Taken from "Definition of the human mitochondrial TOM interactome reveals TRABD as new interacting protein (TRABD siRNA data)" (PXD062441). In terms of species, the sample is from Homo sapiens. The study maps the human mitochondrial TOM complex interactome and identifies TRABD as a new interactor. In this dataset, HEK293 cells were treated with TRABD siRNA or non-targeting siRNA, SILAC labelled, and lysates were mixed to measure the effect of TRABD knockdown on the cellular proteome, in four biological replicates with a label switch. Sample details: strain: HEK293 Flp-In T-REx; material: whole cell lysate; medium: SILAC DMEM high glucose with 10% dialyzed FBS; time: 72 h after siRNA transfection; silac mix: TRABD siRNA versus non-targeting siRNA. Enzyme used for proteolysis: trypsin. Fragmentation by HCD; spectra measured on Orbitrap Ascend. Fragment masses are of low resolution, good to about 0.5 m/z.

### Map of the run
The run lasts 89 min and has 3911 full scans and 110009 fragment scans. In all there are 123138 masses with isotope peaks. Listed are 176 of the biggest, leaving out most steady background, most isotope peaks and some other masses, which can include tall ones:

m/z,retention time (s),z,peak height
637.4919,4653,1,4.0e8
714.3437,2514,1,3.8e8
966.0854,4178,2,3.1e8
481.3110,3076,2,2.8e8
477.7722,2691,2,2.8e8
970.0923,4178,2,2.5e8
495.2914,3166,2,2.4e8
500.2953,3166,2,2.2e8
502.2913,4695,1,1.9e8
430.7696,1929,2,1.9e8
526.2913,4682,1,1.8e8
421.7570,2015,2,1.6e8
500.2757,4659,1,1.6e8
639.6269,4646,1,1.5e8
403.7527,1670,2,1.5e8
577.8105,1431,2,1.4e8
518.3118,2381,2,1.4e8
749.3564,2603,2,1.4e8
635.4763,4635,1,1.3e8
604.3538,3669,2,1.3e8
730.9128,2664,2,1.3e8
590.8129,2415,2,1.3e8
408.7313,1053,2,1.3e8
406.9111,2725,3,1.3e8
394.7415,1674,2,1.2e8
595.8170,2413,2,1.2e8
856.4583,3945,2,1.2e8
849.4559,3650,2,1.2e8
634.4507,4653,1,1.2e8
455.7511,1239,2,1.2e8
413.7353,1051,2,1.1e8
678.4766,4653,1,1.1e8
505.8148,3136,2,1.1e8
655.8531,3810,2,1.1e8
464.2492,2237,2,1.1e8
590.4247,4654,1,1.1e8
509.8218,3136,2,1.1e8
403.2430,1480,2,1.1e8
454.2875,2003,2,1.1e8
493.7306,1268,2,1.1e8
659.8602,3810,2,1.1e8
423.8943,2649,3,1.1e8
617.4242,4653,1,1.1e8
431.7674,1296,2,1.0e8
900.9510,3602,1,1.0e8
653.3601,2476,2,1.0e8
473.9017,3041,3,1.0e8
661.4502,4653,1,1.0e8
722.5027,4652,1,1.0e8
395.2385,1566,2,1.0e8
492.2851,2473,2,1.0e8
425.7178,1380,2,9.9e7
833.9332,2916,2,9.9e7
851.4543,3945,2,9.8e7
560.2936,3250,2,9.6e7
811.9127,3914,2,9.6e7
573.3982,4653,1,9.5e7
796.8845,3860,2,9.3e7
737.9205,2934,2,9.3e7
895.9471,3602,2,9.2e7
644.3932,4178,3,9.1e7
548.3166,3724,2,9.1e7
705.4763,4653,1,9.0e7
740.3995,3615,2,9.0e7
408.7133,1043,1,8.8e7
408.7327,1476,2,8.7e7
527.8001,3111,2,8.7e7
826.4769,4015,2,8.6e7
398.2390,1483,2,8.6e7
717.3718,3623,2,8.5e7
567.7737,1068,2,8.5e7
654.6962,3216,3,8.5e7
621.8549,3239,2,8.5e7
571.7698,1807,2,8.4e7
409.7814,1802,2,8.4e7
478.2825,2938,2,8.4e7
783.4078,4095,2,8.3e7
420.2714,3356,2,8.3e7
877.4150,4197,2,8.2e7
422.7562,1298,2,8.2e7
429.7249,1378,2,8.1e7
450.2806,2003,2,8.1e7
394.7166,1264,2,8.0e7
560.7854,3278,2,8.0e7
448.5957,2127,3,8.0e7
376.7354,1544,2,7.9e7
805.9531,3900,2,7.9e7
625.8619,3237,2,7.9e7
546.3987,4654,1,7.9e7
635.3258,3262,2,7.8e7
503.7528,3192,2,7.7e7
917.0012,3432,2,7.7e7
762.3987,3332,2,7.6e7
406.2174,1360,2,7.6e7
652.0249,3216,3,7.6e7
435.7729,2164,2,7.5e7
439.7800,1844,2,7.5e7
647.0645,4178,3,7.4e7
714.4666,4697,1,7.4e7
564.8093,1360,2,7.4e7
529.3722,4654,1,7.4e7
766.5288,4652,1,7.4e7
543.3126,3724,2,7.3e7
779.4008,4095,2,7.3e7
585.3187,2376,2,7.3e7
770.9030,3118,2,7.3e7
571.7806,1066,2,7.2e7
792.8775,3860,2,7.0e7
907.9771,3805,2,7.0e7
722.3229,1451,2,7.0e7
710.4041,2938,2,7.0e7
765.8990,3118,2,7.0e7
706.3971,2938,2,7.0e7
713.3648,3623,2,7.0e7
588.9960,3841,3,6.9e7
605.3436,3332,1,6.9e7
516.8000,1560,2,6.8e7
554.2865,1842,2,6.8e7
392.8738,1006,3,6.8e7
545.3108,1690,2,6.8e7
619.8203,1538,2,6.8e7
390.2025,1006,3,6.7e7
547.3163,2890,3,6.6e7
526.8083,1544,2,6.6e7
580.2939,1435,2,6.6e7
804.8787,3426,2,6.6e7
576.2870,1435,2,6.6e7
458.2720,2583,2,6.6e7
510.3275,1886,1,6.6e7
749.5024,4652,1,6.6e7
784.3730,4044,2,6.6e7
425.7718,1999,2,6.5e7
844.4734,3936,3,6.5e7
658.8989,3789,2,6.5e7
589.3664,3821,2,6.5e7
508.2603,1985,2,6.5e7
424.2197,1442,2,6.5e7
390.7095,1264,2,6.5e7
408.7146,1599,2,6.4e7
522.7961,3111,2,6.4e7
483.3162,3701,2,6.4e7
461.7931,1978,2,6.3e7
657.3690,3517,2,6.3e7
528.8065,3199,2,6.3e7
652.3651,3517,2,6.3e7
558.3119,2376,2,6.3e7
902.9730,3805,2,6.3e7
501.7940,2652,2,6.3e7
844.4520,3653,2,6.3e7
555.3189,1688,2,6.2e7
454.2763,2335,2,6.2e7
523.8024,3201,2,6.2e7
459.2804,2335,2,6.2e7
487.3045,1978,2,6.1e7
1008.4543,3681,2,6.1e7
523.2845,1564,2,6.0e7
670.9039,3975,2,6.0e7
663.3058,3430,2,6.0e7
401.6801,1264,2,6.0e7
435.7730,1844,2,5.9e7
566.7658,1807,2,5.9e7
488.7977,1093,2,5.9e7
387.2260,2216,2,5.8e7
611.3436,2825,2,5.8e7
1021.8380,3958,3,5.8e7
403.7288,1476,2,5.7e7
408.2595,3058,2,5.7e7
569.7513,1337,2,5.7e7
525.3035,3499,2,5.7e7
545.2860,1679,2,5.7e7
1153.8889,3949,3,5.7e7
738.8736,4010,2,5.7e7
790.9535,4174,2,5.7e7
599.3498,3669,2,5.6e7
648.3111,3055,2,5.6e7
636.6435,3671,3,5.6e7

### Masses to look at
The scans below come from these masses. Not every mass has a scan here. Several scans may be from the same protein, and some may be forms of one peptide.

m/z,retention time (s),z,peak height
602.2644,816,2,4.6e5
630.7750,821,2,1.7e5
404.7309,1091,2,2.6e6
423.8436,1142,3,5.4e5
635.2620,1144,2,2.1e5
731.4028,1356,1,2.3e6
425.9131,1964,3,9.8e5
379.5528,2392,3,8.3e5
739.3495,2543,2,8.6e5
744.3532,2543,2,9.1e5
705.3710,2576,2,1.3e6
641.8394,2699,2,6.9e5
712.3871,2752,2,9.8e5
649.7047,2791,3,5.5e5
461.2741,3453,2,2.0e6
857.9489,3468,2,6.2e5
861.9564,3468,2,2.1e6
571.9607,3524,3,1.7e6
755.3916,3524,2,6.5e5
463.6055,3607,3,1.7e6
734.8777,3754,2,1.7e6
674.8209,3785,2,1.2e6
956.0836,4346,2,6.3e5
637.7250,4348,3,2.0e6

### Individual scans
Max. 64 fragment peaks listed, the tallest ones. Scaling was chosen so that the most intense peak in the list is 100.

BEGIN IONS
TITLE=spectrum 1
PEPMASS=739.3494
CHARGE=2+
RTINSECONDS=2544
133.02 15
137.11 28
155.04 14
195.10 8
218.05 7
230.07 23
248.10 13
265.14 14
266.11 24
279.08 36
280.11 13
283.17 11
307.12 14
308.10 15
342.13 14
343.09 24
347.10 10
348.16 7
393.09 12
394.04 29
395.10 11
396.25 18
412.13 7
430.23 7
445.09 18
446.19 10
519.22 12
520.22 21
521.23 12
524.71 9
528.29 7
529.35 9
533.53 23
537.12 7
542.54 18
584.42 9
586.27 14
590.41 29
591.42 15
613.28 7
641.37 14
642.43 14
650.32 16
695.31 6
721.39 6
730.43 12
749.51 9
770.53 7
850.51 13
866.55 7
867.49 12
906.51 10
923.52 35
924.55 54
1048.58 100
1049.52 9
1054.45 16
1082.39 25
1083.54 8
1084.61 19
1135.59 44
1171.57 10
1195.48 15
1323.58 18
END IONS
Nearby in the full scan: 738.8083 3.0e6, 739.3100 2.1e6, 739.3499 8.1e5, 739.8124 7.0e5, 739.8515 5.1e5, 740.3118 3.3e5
Proposed peptide: NDLSPTTVMSEGAR (prob. 99%)
Protein: Flavin reductase (NADPH) (BLVRB, P30043)
Annotation:
230.07  b2
343.09  b3
412.13  b4-18
430.23  b4
519.22  y5
524.71  y10(2+)
650.32  y6
730.43  parent-18(2+)
749.51  y7
850.51  y8
1048.58  y10
1049.52  y10 M+1
1135.59  y11

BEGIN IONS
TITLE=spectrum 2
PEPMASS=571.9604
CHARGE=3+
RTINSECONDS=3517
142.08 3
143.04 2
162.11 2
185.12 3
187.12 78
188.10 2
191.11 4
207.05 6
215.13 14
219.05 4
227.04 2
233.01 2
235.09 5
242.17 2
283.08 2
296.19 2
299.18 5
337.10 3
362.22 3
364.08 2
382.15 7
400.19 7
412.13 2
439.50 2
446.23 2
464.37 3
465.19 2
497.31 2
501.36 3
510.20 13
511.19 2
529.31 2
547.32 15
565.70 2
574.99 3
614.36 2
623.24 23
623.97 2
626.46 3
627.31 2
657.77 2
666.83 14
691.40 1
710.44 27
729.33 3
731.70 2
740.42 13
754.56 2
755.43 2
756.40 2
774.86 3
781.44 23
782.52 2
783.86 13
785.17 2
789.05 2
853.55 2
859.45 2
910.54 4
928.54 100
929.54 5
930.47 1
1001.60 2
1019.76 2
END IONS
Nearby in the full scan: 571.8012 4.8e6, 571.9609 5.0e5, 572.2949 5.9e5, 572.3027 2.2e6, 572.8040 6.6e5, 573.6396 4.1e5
Proposed peptide: FSFSPEPTLEDIR[Label:13C(6)15N(4)]R[Label:13C(6)15N(4)] (prob. 99%)
Protein: dCTP pyrophosphatase 1 (DCTPP1, Q9H773)
Annotation:
185.12  y1
207.05  a2
235.09  b2
382.15  b3
464.37  y3
510.20  y8(2+)
574.99  y9(2+)
623.24  y10(2+)
666.83  y11(2+)
740.42  y12(2+)
756.40  b13-18(2+)
783.86  y13(2+)
1001.60  y8-18
1019.76  y8

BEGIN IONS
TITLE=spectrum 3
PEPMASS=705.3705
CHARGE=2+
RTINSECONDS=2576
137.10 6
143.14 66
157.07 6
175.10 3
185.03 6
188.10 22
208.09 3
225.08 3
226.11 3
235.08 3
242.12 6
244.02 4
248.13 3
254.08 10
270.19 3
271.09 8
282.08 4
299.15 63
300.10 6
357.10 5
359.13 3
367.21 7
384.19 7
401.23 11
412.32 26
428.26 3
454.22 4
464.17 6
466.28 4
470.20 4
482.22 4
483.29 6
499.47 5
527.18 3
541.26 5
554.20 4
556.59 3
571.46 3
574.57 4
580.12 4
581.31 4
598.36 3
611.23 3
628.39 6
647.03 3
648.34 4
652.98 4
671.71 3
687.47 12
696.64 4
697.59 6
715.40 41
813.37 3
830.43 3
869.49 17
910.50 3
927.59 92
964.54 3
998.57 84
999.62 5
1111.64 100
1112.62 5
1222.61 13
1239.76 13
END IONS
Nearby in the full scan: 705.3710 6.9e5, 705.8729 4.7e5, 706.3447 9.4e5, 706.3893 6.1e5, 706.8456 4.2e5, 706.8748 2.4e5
Proposed peptide: IAENLGDVQISDK[Label:13C(6)15N(2)] (prob. 85%) or IANELGDVQISDK[Label:13C(6)15N(2)] (prob. 5%)
Two adjacent residues could be the other way round.
Protein: Mitochondrial disaggregase (CLPB, Q9H078)
Annotation (first sequence):
137.10  y1-18
157.07  a2
185.03  b2
270.19  y2
357.10  y3
428.26  b4
470.20  y4
541.26  b5
869.49  y8
964.54  y9-18

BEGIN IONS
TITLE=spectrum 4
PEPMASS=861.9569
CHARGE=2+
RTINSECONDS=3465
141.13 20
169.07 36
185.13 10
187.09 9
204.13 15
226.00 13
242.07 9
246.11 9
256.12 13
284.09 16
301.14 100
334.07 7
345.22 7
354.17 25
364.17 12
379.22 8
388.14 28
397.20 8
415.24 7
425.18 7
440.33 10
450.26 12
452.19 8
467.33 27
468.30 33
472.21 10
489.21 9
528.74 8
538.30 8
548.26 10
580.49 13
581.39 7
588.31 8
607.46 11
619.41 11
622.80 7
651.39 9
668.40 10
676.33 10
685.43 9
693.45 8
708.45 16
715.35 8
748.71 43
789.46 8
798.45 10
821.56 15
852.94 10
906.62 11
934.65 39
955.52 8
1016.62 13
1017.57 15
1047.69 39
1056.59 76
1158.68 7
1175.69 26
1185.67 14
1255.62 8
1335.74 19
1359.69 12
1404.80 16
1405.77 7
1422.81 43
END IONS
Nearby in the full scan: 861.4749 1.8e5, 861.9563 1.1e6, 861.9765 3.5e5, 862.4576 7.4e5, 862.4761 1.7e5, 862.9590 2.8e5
Proposed peptide: K[Label:13C(6)15N(2)]LFAPQQILQC[Carbamidomethyl]SPAN (prob. 99%)
Protein: Thymidine kinase, cytosolic (TK1, P04183)
Annotation:
187.09  y2-17
204.13  y2
284.09  y3-17
301.14  y3
379.22  b3-18
388.14  y4
397.20  b3
440.33  a4
450.26  b4-18
468.30  b4
548.26  y5
588.31  b10(2+)
668.40  b11(2+)
676.33  y6
693.45  b6
789.46  y7
821.56  b7
852.94  parent-18(2+)
906.62  a8
934.65  b8
1047.69  b9
1175.69  b10
1255.62  y11
1335.74  b11
1404.80  b12-18
1422.81  b12

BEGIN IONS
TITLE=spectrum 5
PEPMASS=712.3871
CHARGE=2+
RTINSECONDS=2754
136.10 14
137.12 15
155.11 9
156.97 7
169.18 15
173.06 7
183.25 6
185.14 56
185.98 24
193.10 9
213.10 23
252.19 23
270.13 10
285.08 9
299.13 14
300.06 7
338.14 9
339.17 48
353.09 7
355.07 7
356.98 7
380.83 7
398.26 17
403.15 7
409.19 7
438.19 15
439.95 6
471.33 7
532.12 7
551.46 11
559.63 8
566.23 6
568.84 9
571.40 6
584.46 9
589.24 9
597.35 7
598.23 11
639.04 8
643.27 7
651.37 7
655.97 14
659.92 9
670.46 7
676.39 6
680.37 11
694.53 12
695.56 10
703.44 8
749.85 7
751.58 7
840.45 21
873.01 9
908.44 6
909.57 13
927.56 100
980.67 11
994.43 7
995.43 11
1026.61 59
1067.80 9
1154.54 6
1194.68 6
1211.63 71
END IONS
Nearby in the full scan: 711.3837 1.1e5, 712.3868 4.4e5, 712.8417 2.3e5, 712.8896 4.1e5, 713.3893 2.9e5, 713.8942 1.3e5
Proposed peptide: VLGQVSC[Carbamidomethyl]ELVSPK[Label:13C(6)15N(2)] (prob. 99%)
Protein: Exosome complex component RRP45 (EXOSC9, Q06265)
Annotation:
137.12  y1-18
155.11  y1
185.14  a2
213.10  b2
252.19  y2 or b3-18
270.13  b3
339.17  y3
398.26  b4
438.19  y4
551.46  y5
566.23  b6-18
568.84  y10-18(2+)
584.46  b6
597.35  y11-18(2+)
680.37  y6
703.44  parent-18(2+)
840.45  y7
909.57  y8-18
927.56  y8
1026.61  y9
1194.68  y11-17
1211.63  y11

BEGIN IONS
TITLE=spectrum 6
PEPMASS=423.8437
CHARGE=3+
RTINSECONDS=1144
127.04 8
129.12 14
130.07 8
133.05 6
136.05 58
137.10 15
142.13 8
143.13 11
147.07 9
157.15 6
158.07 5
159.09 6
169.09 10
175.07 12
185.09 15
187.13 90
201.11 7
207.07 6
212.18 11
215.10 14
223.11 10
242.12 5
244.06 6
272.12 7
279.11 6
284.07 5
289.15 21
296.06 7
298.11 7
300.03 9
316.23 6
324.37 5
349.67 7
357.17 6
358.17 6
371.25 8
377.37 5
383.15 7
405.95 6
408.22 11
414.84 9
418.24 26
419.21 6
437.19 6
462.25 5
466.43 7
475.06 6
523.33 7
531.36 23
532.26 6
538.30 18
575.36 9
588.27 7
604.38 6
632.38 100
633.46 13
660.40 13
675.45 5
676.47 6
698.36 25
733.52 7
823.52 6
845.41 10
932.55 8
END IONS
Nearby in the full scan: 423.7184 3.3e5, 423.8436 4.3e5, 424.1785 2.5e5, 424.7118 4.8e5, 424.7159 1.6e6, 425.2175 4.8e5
Proposed peptide: YSSSFC[Carbamidomethyl]THDR[Label:13C(6)15N(4)] (prob. 99%)
Protein: Thymidine kinase, cytosolic (TK1, P04183)
Annotation:
136.05  imm Y
185.09  y1
223.11  a2
349.67  y5(2+)
408.22  b7-18(2+) or b4-17
418.24  parent-18(3+)
437.19  y3
538.30  y4
698.36  y5
845.41  y6
932.55  y7

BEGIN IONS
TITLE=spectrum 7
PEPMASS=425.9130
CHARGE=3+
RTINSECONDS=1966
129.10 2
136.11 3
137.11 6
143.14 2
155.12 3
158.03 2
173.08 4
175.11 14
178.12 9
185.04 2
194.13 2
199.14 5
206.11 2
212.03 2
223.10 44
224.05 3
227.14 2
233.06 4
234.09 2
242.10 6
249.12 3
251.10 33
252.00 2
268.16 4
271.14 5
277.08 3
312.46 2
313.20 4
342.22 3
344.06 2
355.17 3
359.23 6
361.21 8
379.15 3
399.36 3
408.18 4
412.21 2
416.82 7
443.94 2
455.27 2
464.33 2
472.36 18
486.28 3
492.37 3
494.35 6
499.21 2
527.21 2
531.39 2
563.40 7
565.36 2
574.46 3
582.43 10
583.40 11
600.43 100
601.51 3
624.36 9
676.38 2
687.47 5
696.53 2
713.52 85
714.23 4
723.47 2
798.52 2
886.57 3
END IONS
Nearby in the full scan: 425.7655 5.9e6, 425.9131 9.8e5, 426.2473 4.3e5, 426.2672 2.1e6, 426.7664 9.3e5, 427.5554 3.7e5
Proposed peptide: LFEAQGK[Label:13C(6)15N(2)]PELK[Label:13C(6)15N(2)] (prob. 65%) or other (prob. 35%)
Protein: p53 and DNA damage-regulated protein 1 (PDRG1, Q9NUG6), if the peptide is right
Annotation:
137.11  y1-18
155.12  y1
251.10  y2-17
268.16  y2
494.35  y4
687.47  y6
886.57  y8

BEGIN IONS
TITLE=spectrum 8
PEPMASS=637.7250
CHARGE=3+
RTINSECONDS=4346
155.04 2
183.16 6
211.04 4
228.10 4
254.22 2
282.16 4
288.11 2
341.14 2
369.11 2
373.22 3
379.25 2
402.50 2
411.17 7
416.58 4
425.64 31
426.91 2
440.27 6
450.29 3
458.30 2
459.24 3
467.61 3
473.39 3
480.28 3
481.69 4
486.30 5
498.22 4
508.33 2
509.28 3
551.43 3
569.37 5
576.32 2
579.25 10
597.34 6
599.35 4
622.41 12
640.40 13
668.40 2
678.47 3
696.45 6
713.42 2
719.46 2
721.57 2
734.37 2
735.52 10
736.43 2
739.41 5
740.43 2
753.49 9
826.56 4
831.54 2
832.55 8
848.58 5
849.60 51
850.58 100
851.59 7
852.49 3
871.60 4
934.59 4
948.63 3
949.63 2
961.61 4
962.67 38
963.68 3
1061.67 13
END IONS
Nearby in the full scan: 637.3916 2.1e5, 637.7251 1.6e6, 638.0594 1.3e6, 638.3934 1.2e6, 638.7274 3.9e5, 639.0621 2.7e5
Proposed peptide: K[Label:13C(6)15N(2)]PFGAILNLVPLAESVVK[Label:13C(6)15N(2)] (prob. 99%)
Protein: Thymidine kinase, cytosolic (TK1, P04183)
Annotation:
254.22  y2
425.64  b8(2+) or y8(2+)
440.27  y4
509.28  b5
551.43  y5-18
569.37  y5
622.41  b6
640.40  y6
735.52  b7
753.49  y7
831.54  b8-18
832.55  b8-17 or y8-18
849.60  b8
850.58  y8
851.59  y8 M+1
962.67  b9
963.68  b9 M+1
1061.67  b10

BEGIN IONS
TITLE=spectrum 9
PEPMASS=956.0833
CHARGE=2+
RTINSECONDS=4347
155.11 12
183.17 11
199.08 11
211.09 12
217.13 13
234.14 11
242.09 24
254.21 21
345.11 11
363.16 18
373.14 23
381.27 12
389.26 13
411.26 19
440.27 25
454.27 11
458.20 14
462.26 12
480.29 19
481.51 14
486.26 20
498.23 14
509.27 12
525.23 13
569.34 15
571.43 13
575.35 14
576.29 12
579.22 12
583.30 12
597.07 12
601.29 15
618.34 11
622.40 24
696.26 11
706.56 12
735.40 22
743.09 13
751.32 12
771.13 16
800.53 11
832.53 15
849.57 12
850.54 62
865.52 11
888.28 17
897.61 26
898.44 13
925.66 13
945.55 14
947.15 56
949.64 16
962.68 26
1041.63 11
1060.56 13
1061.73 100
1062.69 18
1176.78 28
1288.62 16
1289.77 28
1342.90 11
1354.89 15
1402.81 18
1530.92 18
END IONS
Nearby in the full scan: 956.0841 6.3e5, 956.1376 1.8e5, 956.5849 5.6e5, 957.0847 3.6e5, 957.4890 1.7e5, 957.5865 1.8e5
Same neutral mass as scan 8, in a different charge state and at about the same time. The peaks in common include scan 8's b7, b8, b9, b10, y2, y4, y5 and y8.
Proposed peptide: K[Label:13C(6)15N(2)]PFGAILNLVPLAESVVK[Label:13C(6)15N(2)] (prob. 99%)
Protein: Thymidine kinase, cytosolic (TK1, P04183)
Annotation:
155.11  y1
217.13  b2-17
234.14  b2
254.21  y2
363.16  b3-18
381.27  b3
440.27  y4
509.27  b5
569.34  y5
622.40  b6
735.40  b7
832.53  b8-17 or y8-18
849.57  b8
850.54  y8
888.28  y17(2+)
945.55  b9-17
947.15  parent-18(2+)
949.64  y9
962.68  b9
1061.73  b10
1062.69  y10
1176.78  y11
1289.77  y12
1342.90  b13
1402.81  y13
1530.92  y15

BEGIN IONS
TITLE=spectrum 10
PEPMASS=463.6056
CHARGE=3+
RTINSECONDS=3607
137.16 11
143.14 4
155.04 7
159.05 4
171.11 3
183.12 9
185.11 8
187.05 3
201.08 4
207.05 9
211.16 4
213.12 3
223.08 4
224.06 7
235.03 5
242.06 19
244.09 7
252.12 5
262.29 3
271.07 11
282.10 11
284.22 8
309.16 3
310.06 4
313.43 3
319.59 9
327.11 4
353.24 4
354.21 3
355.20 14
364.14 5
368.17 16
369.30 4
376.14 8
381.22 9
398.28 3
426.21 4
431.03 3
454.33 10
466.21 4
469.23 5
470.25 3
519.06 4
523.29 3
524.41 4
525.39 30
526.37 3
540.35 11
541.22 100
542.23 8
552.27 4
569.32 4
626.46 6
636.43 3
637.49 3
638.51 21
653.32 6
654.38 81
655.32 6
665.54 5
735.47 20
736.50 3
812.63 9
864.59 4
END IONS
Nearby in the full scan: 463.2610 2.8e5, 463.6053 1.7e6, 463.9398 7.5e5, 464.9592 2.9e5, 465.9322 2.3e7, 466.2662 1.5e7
Proposed peptide: C[Carbamidomethyl]R[Label:13C(6)15N(4)]VDLPLAVLSK[Label:13C(6)15N(2)] (prob. 99%)
Protein: dCTP pyrophosphatase 1 (DCTPP1, Q9H773)
Annotation:
137.16  y1-18
155.04  y1
242.06  y2
271.07  b4(2+)
309.16  b2-18
319.59  y6(2+)
327.11  b2
355.20  y3
368.17  y7(2+)
398.28  a3
426.21  b3
454.33  y4
525.39  y5
526.37  y5 M+1
541.22  b4
542.23  b4 M+1
638.51  y6
654.38  b5
655.32  b5 M+1
735.47  y7
736.50  y7 M+1
864.59  b7

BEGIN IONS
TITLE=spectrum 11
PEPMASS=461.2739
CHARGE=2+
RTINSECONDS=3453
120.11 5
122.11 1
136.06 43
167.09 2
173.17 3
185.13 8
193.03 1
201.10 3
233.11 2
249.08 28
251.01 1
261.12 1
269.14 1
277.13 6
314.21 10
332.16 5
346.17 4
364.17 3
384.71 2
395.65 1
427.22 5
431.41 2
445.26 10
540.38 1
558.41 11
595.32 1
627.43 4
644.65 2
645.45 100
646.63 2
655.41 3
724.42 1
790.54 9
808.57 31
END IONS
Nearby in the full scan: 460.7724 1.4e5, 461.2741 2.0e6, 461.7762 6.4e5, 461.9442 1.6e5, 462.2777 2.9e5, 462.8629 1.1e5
Proposed peptide: LYSLLFR[Label:13C(6)15N(4)] (prob. 99%)
Protein: Cytochrome b-c1 complex subunit 9 (UQCR10, Q9UDW1)
Annotation:
120.11  imm F
136.06  imm Y
185.13  y1
249.08  a2
277.13  b2
314.21  y2-18
332.16  y2
346.17  b3-18
364.17  b3
427.22  y3-18
445.26  y3
558.41  y4
627.43  y5-18
645.45  y5
646.63  y5 M+1
790.54  y6-18
808.57  y6

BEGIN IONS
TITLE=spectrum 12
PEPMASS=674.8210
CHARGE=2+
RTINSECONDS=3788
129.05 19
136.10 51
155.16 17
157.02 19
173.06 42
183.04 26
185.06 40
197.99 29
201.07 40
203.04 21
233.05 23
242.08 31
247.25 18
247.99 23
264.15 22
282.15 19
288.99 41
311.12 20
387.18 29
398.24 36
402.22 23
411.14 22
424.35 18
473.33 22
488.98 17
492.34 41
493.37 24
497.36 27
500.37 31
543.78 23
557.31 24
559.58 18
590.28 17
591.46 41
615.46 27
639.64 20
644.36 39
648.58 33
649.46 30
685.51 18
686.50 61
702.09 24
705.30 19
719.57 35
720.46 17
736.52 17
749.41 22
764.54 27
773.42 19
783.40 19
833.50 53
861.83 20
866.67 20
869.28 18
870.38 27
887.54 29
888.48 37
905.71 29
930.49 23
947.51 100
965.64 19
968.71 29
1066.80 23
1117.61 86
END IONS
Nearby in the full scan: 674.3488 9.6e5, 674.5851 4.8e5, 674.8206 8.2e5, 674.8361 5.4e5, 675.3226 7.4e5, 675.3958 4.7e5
Proposed peptide: AC[Carbamidomethyl]GLNFADLMAR[Label:13C(6)15N(4)] (prob. 99%)
Protein: Synaptic vesicle membrane protein VAT-1 homolog (VAT1, Q99536)
Annotation:
185.06  y1
288.99  b3
387.18  y3
402.22  b4
500.37  y4
559.58  y10(2+)
615.46  y5
639.64  y11(2+)
686.50  y6
833.50  y7
930.49  y8-17
947.51  y8
1117.61  y10

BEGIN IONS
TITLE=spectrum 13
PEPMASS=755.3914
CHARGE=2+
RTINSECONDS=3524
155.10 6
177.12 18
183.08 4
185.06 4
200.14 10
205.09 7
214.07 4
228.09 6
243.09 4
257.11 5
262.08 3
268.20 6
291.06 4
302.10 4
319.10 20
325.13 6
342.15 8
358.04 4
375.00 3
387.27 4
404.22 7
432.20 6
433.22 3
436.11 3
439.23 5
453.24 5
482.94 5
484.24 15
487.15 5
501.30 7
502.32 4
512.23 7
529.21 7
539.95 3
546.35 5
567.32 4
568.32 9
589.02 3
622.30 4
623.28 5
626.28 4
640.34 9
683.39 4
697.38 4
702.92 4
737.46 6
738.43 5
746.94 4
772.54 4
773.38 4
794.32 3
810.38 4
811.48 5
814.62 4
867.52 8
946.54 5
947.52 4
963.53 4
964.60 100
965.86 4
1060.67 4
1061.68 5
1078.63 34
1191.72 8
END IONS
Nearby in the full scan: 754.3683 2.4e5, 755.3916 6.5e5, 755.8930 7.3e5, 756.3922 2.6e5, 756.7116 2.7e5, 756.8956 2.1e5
Proposed peptide: GFNLNPLNQDELK[Label:13C(6)15N(2)] (prob. 99%)
Protein: p53 and DNA damage-regulated protein 1 (PDRG1, Q9NUG6)
Annotation:
155.10  y1
177.12  a2
205.09  b2
268.20  y2
291.06  a3
302.10  b3-17
319.10  b3
404.22  a4
432.20  b4
512.23  y4
529.21  b5-17
546.35  b5
622.30  y5-18
623.28  y5-17
626.28  b6-17
640.34  y5
867.52  y7
946.54  y8-18
964.60  y8
1078.63  y9
1191.72  y10

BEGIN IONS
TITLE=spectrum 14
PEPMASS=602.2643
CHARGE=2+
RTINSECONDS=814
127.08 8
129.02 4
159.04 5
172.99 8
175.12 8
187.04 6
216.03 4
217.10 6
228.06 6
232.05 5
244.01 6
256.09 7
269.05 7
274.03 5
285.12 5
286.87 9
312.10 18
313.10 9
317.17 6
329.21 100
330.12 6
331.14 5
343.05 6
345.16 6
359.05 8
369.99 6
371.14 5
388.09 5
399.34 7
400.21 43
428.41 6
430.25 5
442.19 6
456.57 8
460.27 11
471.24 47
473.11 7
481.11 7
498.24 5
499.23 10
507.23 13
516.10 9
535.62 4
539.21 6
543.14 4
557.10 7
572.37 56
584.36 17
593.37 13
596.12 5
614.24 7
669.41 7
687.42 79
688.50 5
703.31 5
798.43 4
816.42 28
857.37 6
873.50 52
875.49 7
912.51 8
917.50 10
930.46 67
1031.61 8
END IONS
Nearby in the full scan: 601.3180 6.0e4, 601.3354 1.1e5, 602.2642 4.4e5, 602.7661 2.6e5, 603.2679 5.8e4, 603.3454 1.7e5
Proposed peptide: GDTGGEDTAAPGR (prob. 99%)
Protein: dCTP pyrophosphatase 1 (DCTPP1, Q9H773)
Annotation:
172.99  b2
175.12  y1
232.05  y2
256.09  b3-18
274.03  b3
286.87  y6(2+)
312.10  y3-17
329.21  y3
331.14  b4
388.09  b5
400.21  y4
471.24  y5
499.23  b6-18
507.23  y11-18(2+)
572.37  y6
593.37  parent-18(2+)
614.24  b7-18
669.41  y7-18
687.42  y7
688.50  y7 M+1
798.43  y8-18
816.42  y8
857.37  b10-18
873.50  y9
875.49  b10
912.51  y10-18
930.46  y10
1031.61  y11

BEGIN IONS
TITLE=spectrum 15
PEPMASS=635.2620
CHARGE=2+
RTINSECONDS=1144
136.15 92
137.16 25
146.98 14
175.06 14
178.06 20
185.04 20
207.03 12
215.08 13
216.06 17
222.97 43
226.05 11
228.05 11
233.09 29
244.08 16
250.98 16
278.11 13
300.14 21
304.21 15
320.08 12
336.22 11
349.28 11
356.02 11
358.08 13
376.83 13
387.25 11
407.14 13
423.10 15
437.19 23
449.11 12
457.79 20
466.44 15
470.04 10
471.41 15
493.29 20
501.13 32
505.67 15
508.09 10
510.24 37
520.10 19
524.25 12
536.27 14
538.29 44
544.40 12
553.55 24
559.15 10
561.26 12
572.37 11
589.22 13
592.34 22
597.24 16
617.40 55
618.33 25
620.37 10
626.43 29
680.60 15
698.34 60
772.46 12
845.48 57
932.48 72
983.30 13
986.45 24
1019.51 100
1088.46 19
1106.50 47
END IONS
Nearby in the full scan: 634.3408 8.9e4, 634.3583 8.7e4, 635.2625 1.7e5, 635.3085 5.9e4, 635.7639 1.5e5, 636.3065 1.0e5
The same neutral mass as scan 6, at another charge and at about the same time. The peaks in common include that scan's y1, y3, y4, y5, y6 and y7.
Proposed peptide: YSSSFC[Carbamidomethyl]THDR[Label:13C(6)15N(4)] (prob. 99%)
Protein: Thymidine kinase, cytosolic (TK1, P04183)
Annotation:
185.04  y1
233.09  b2-18
300.14  y2
320.08  b3-18
407.14  b4-18
437.19  y3
510.24  y8(2+)
538.29  y4
572.37  b5
626.43  parent-18(2+)
698.34  y5
845.48  y6
932.48  y7
1019.51  y8
1088.46  y9-18
1106.50  y9

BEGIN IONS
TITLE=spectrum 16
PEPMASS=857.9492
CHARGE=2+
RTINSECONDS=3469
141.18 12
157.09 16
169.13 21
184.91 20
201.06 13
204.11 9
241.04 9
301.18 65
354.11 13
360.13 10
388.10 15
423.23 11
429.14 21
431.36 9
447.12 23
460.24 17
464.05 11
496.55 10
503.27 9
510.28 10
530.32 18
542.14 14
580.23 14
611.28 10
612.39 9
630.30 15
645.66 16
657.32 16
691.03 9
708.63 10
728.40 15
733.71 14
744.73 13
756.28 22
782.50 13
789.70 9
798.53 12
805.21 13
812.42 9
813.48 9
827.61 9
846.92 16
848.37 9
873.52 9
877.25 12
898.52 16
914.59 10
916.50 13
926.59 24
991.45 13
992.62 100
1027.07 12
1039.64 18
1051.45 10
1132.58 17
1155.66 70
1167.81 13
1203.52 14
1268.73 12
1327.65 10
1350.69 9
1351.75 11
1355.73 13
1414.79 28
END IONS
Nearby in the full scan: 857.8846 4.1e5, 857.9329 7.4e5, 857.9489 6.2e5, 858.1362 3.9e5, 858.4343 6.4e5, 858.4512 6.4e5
Against scan 4, the neutral mass is about 8.02 Da lighter. Recurring here: that scan's y2, y3 and y4. Shifted by that mass: scan 4's b4 to 460.24, b8 to 926.59, b9 to 1039.64, b10 to 1167.81, b11 to 1327.65.
Proposed peptide: KLFAPQQILQC[Carbamidomethyl]SPAN (prob. 99%)
Protein: Thymidine kinase, cytosolic (TK1, P04183)
Annotation:
204.11  y2
301.18  y3
388.10  y4
460.24  b4
898.52  a8
926.59  b8
1039.64  b9
1167.81  b10
1327.65  b11
1414.79  b12

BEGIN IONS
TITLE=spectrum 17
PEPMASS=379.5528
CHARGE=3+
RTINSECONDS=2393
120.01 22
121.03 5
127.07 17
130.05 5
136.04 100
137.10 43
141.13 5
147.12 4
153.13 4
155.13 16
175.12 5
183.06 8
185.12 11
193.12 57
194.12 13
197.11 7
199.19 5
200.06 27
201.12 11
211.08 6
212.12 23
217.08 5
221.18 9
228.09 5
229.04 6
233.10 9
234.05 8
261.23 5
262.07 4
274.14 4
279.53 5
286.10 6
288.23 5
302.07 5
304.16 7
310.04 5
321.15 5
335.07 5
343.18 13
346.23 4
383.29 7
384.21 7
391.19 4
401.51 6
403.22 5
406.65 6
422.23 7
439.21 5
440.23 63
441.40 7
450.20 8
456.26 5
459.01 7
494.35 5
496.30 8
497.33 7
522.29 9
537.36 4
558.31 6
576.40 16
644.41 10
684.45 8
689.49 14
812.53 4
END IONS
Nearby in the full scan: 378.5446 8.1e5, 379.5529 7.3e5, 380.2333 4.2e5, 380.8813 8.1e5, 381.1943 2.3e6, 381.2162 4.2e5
Proposed peptide: GYNLLK[Label:13C(6)15N(2)]PMGK[Label:13C(6)15N(2)] (prob. 99%)
Protein: Synaptic vesicle membrane protein VAT-1 homolog (VAT1, Q99536)
Annotation:
136.04  imm Y
155.13  y1
193.12  a2
212.12  y2
221.18  b2
335.07  b3
343.18  y3
422.23  y4-18
440.23  y4
441.40  y4 M+1
576.40  y5
689.49  y6

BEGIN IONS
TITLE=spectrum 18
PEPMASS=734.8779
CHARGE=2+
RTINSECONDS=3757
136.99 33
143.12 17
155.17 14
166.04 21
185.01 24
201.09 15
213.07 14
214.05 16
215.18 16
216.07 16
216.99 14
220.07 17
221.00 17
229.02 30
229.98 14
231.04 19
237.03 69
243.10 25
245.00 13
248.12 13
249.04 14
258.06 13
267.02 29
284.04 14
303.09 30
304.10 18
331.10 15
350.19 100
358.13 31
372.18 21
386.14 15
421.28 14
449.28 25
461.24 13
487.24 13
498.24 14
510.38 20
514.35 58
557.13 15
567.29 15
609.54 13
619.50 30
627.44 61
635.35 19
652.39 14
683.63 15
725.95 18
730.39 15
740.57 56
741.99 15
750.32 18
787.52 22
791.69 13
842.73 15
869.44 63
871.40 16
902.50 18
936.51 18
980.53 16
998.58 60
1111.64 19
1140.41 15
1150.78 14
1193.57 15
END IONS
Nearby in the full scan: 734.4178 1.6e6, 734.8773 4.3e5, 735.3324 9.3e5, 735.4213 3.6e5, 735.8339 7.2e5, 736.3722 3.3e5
Proposed peptide: LDELEELLTNNR[Label:13C(6)15N(4)] (prob. 99%)
Protein: NADH dehydrogenase [ubiquinone] iron-sulfur protein 2, mitochondrial (NDUFS2, O75306)
Annotation:
185.01  y1
201.09  a2
229.02  b2
358.13  b3
514.35  y4
627.44  y5
725.95  parent-18(2+)
740.57  y6
869.44  y7
980.53  y8-18
998.58  y8
1111.64  y9

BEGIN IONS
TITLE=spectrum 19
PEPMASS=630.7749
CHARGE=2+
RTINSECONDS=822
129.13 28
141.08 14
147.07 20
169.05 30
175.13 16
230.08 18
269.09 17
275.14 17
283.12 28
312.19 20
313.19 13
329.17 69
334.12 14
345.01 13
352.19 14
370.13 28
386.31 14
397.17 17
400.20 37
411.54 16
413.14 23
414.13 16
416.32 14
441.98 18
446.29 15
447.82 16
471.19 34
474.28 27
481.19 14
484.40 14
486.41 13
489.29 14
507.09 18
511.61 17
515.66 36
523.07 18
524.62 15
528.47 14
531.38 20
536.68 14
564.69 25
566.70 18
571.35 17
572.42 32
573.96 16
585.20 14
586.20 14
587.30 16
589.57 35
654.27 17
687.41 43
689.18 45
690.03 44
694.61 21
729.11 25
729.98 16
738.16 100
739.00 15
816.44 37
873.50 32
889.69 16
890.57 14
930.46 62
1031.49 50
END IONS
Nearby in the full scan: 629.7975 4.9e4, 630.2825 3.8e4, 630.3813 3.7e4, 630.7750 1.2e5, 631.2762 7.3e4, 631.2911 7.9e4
Against scan 14, this peptide measures about 57.02 Da heavier. Recurring here: scan 14's y4, y5, y6, y7, y8, y9, y10 and y11. Shifted by that mass: that scan's b2 to 230.08.
Proposed peptide: [Carbamidomethyl]-GDTGGEDTAAPGR (prob. 70%) or other (prob. 30%)
Protein: dCTP pyrophosphatase 1 (DCTPP1, Q9H773), if the peptide is right
Annotation:
175.13  y1
230.08  b2
312.19  y3-17
329.17  y3
370.13  b4-18
400.20  y4
471.19  y5
572.42  y6
573.96  y12(2+)
687.41  y7
689.18  b7
816.44  y8
873.50  y9
930.46  y10
1031.49  y11

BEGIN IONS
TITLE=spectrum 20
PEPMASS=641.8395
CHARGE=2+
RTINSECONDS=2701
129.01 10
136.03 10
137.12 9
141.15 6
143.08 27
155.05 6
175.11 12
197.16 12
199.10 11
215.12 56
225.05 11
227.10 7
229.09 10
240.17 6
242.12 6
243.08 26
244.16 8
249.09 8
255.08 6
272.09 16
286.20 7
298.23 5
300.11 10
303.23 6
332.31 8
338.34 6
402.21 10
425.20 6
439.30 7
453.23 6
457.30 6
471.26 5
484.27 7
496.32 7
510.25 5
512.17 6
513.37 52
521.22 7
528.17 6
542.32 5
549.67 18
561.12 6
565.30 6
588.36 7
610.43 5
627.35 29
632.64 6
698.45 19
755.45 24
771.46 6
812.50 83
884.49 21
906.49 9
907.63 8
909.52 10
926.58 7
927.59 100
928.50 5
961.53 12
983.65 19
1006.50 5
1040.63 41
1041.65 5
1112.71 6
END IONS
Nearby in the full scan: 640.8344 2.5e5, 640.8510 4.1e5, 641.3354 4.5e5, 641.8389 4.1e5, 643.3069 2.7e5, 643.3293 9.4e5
Proposed peptide: ELLDGGANPLQR (prob. 99%)
Protein: Mitochondrial disaggregase (CLPB, Q9H078)
Annotation:
175.11  y1
215.12  a2
225.05  b2-18
243.08  b2
286.20  y2-17
303.23  y2
338.34  b3-18
453.23  b4-18
471.26  b4
496.32  y4-17
510.25  b5-18
513.37  y4
528.17  b5
610.43  y5-17
627.35  y5
698.45  y6
755.45  y7
812.50  y8
909.52  y9-18
927.59  y9
928.50  y9 M+1
1040.63  y10
1041.65  y10 M+1

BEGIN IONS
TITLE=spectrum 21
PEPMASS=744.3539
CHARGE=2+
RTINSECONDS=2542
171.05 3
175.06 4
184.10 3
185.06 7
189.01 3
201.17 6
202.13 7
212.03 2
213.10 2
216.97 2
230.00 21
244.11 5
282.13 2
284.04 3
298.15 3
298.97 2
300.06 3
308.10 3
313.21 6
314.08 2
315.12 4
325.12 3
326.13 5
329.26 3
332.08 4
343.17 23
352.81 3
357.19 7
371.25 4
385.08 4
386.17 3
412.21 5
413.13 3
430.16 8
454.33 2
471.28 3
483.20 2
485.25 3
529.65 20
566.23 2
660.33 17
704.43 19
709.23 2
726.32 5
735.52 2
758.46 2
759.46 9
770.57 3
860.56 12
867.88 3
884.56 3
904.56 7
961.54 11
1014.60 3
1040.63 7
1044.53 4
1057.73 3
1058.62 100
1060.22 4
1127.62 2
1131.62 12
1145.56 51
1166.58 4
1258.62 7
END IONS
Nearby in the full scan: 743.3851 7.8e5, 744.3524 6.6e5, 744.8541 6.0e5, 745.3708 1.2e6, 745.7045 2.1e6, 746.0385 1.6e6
Against scan 1, the neutral mass is about 10.01 Da heavier. The peaks in common include scan 1's b2, b3 and b4. Moved by the same mass: that scan's y6 to 660.33, y7 to 759.46, y8 to 860.56, y10 to 1058.62, y11 to 1145.56.
Proposed peptide: NDLSPTTVMSEGAR[Label:13C(6)15N(4)] (prob. 99%)
Protein: Flavin reductase (NADPH) (BLVRB, P30043)
Annotation:
185.06  y1
202.13  a2
212.03  b2-18
230.00  b2
313.21  y3
315.12  a3
325.12  b3-18
326.13  b3-17
343.17  b3
412.21  b4-18
430.16  b4
660.33  y6
759.46  y7
860.56  y8
961.54  y9
1040.63  y10-18
1058.62  y10
1127.62  y11-18
1145.56  y11
1258.62  y12

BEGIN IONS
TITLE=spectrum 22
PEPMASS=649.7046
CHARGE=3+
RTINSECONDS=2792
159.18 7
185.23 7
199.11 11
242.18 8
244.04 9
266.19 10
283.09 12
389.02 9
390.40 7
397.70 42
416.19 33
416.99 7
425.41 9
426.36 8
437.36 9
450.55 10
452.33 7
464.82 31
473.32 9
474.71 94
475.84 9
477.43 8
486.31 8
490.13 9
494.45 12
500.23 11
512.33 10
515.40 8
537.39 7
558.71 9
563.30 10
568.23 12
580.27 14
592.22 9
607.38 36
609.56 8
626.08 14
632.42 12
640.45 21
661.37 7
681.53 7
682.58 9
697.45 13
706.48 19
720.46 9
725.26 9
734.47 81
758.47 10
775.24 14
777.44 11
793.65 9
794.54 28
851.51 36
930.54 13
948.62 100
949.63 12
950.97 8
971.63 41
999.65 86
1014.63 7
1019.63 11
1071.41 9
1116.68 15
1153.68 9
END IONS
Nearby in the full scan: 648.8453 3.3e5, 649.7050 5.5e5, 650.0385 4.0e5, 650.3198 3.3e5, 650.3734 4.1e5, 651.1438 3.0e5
Proposed peptide: LQSR[Label:13C(6)15N(4)]PAAPPAPGPGQLTLR[Label:13C(6)15N(4)] (prob. 99%)
Protein: Synaptic vesicle membrane protein VAT-1 homolog (VAT1, Q99536)
Annotation:
185.23  y1
242.18  b2
397.70  y7(2+)
416.19  b8(2+)
464.82  b9(2+)
474.71  y9(2+)
477.43  b4-18
494.45  y4-18
500.23  b10(2+)
512.33  y4
607.38  y12(2+)
626.08  b13(2+)
640.45  y5
697.45  y6
706.48  a7
734.47  b7
775.24  b16(2+)
777.44  y7-17
794.54  y7
851.51  y8
930.54  y9-18
948.62  y9
949.63  y9 M+1
999.65  b10
1019.63  y10
1116.68  y11
1153.68  b12

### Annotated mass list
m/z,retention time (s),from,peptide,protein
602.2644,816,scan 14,GDTGGEDTAAPGR,DCTPP1
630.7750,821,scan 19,[Carbamidomethyl]-GDTGGEDTAAPGR (uncertain),"DCTPP1, if the peptide is right"
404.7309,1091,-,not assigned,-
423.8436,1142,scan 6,YSSSFC[Carbamidomethyl]THDR[Label:13C(6)15N(4)],TK1
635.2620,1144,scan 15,YSSSFC[Carbamidomethyl]THDR[Label:13C(6)15N(4)],TK1
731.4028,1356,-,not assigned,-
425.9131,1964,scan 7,LFEAQGK[Label:13C(6)15N(2)]PELK[Label:13C(6)15N(2)] (uncertain),"PDRG1, if the peptide is right"
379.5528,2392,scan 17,GYNLLK[Label:13C(6)15N(2)]PMGK[Label:13C(6)15N(2)],VAT1
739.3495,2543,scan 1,NDLSPTTVMSEGAR,BLVRB
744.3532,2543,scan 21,NDLSPTTVMSEGAR[Label:13C(6)15N(4)],BLVRB
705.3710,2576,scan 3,IAENLGDVQISDK[Label:13C(6)15N(2)],CLPB
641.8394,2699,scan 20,ELLDGGANPLQR,CLPB
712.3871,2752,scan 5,VLGQVSC[Carbamidomethyl]ELVSPK[Label:13C(6)15N(2)],EXOSC9
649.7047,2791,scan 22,LQSR[Label:13C(6)15N(4)]PAAPPAPGPGQLTLR[Label:13C(6)15N(4)],VAT1
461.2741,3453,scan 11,LYSLLFR[Label:13C(6)15N(4)],UQCR10
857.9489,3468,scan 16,KLFAPQQILQC[Carbamidomethyl]SPAN,TK1
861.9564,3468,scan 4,K[Label:13C(6)15N(2)]LFAPQQILQC[Carbamidomethyl]SPAN,TK1
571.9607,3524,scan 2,FSFSPEPTLEDIR[Label:13C(6)15N(4)]R[Label:13C(6)15N(4)],DCTPP1
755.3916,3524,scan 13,GFNLNPLNQDELK[Label:13C(6)15N(2)],PDRG1
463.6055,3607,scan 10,C[Carbamidomethyl]R[Label:13C(6)15N(4)]VDLPLAVLSK[Label:13C(6)15N(2)],DCTPP1
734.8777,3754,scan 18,LDELEELLTNNR[Label:13C(6)15N(4)],NDUFS2
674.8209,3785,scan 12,AC[Carbamidomethyl]GLNFADLMAR[Label:13C(6)15N(4)],VAT1
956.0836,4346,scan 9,K[Label:13C(6)15N(2)]PFGAILNLVPLAESVVK[Label:13C(6)15N(2)],TK1
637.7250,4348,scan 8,K[Label:13C(6)15N(2)]PFGAILNLVPLAESVVK[Label:13C(6)15N(2)],TK1

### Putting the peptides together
- Scans 2, 10 and 14: 3 peptides of dCTP pyrophosphatase 1 (DCTPP1, Q9H773). These scans cover residues 10-36 and 110-121 of its 170 residues. Scan 19 may belong here too.
- Scans 3 and 20: 2 peptides of Mitochondrial disaggregase (CLPB, Q9H078). These scans cover residues 284-295 and 521-533 of its 707 residues.
- Scans 4, 6, 8, 9, 15 and 16: 3 peptides of Thymidine kinase, cytosolic (TK1, P04183). These scans cover residues 61-70, 131-148 and 220-234 of its 234 residues.
- Scans 12, 17 and 22: 3 peptides of Synaptic vesicle membrane protein VAT-1 homolog (VAT1, Q99536). These scans cover residues 64-82, 85-96 and 272-281 of its 393 residues.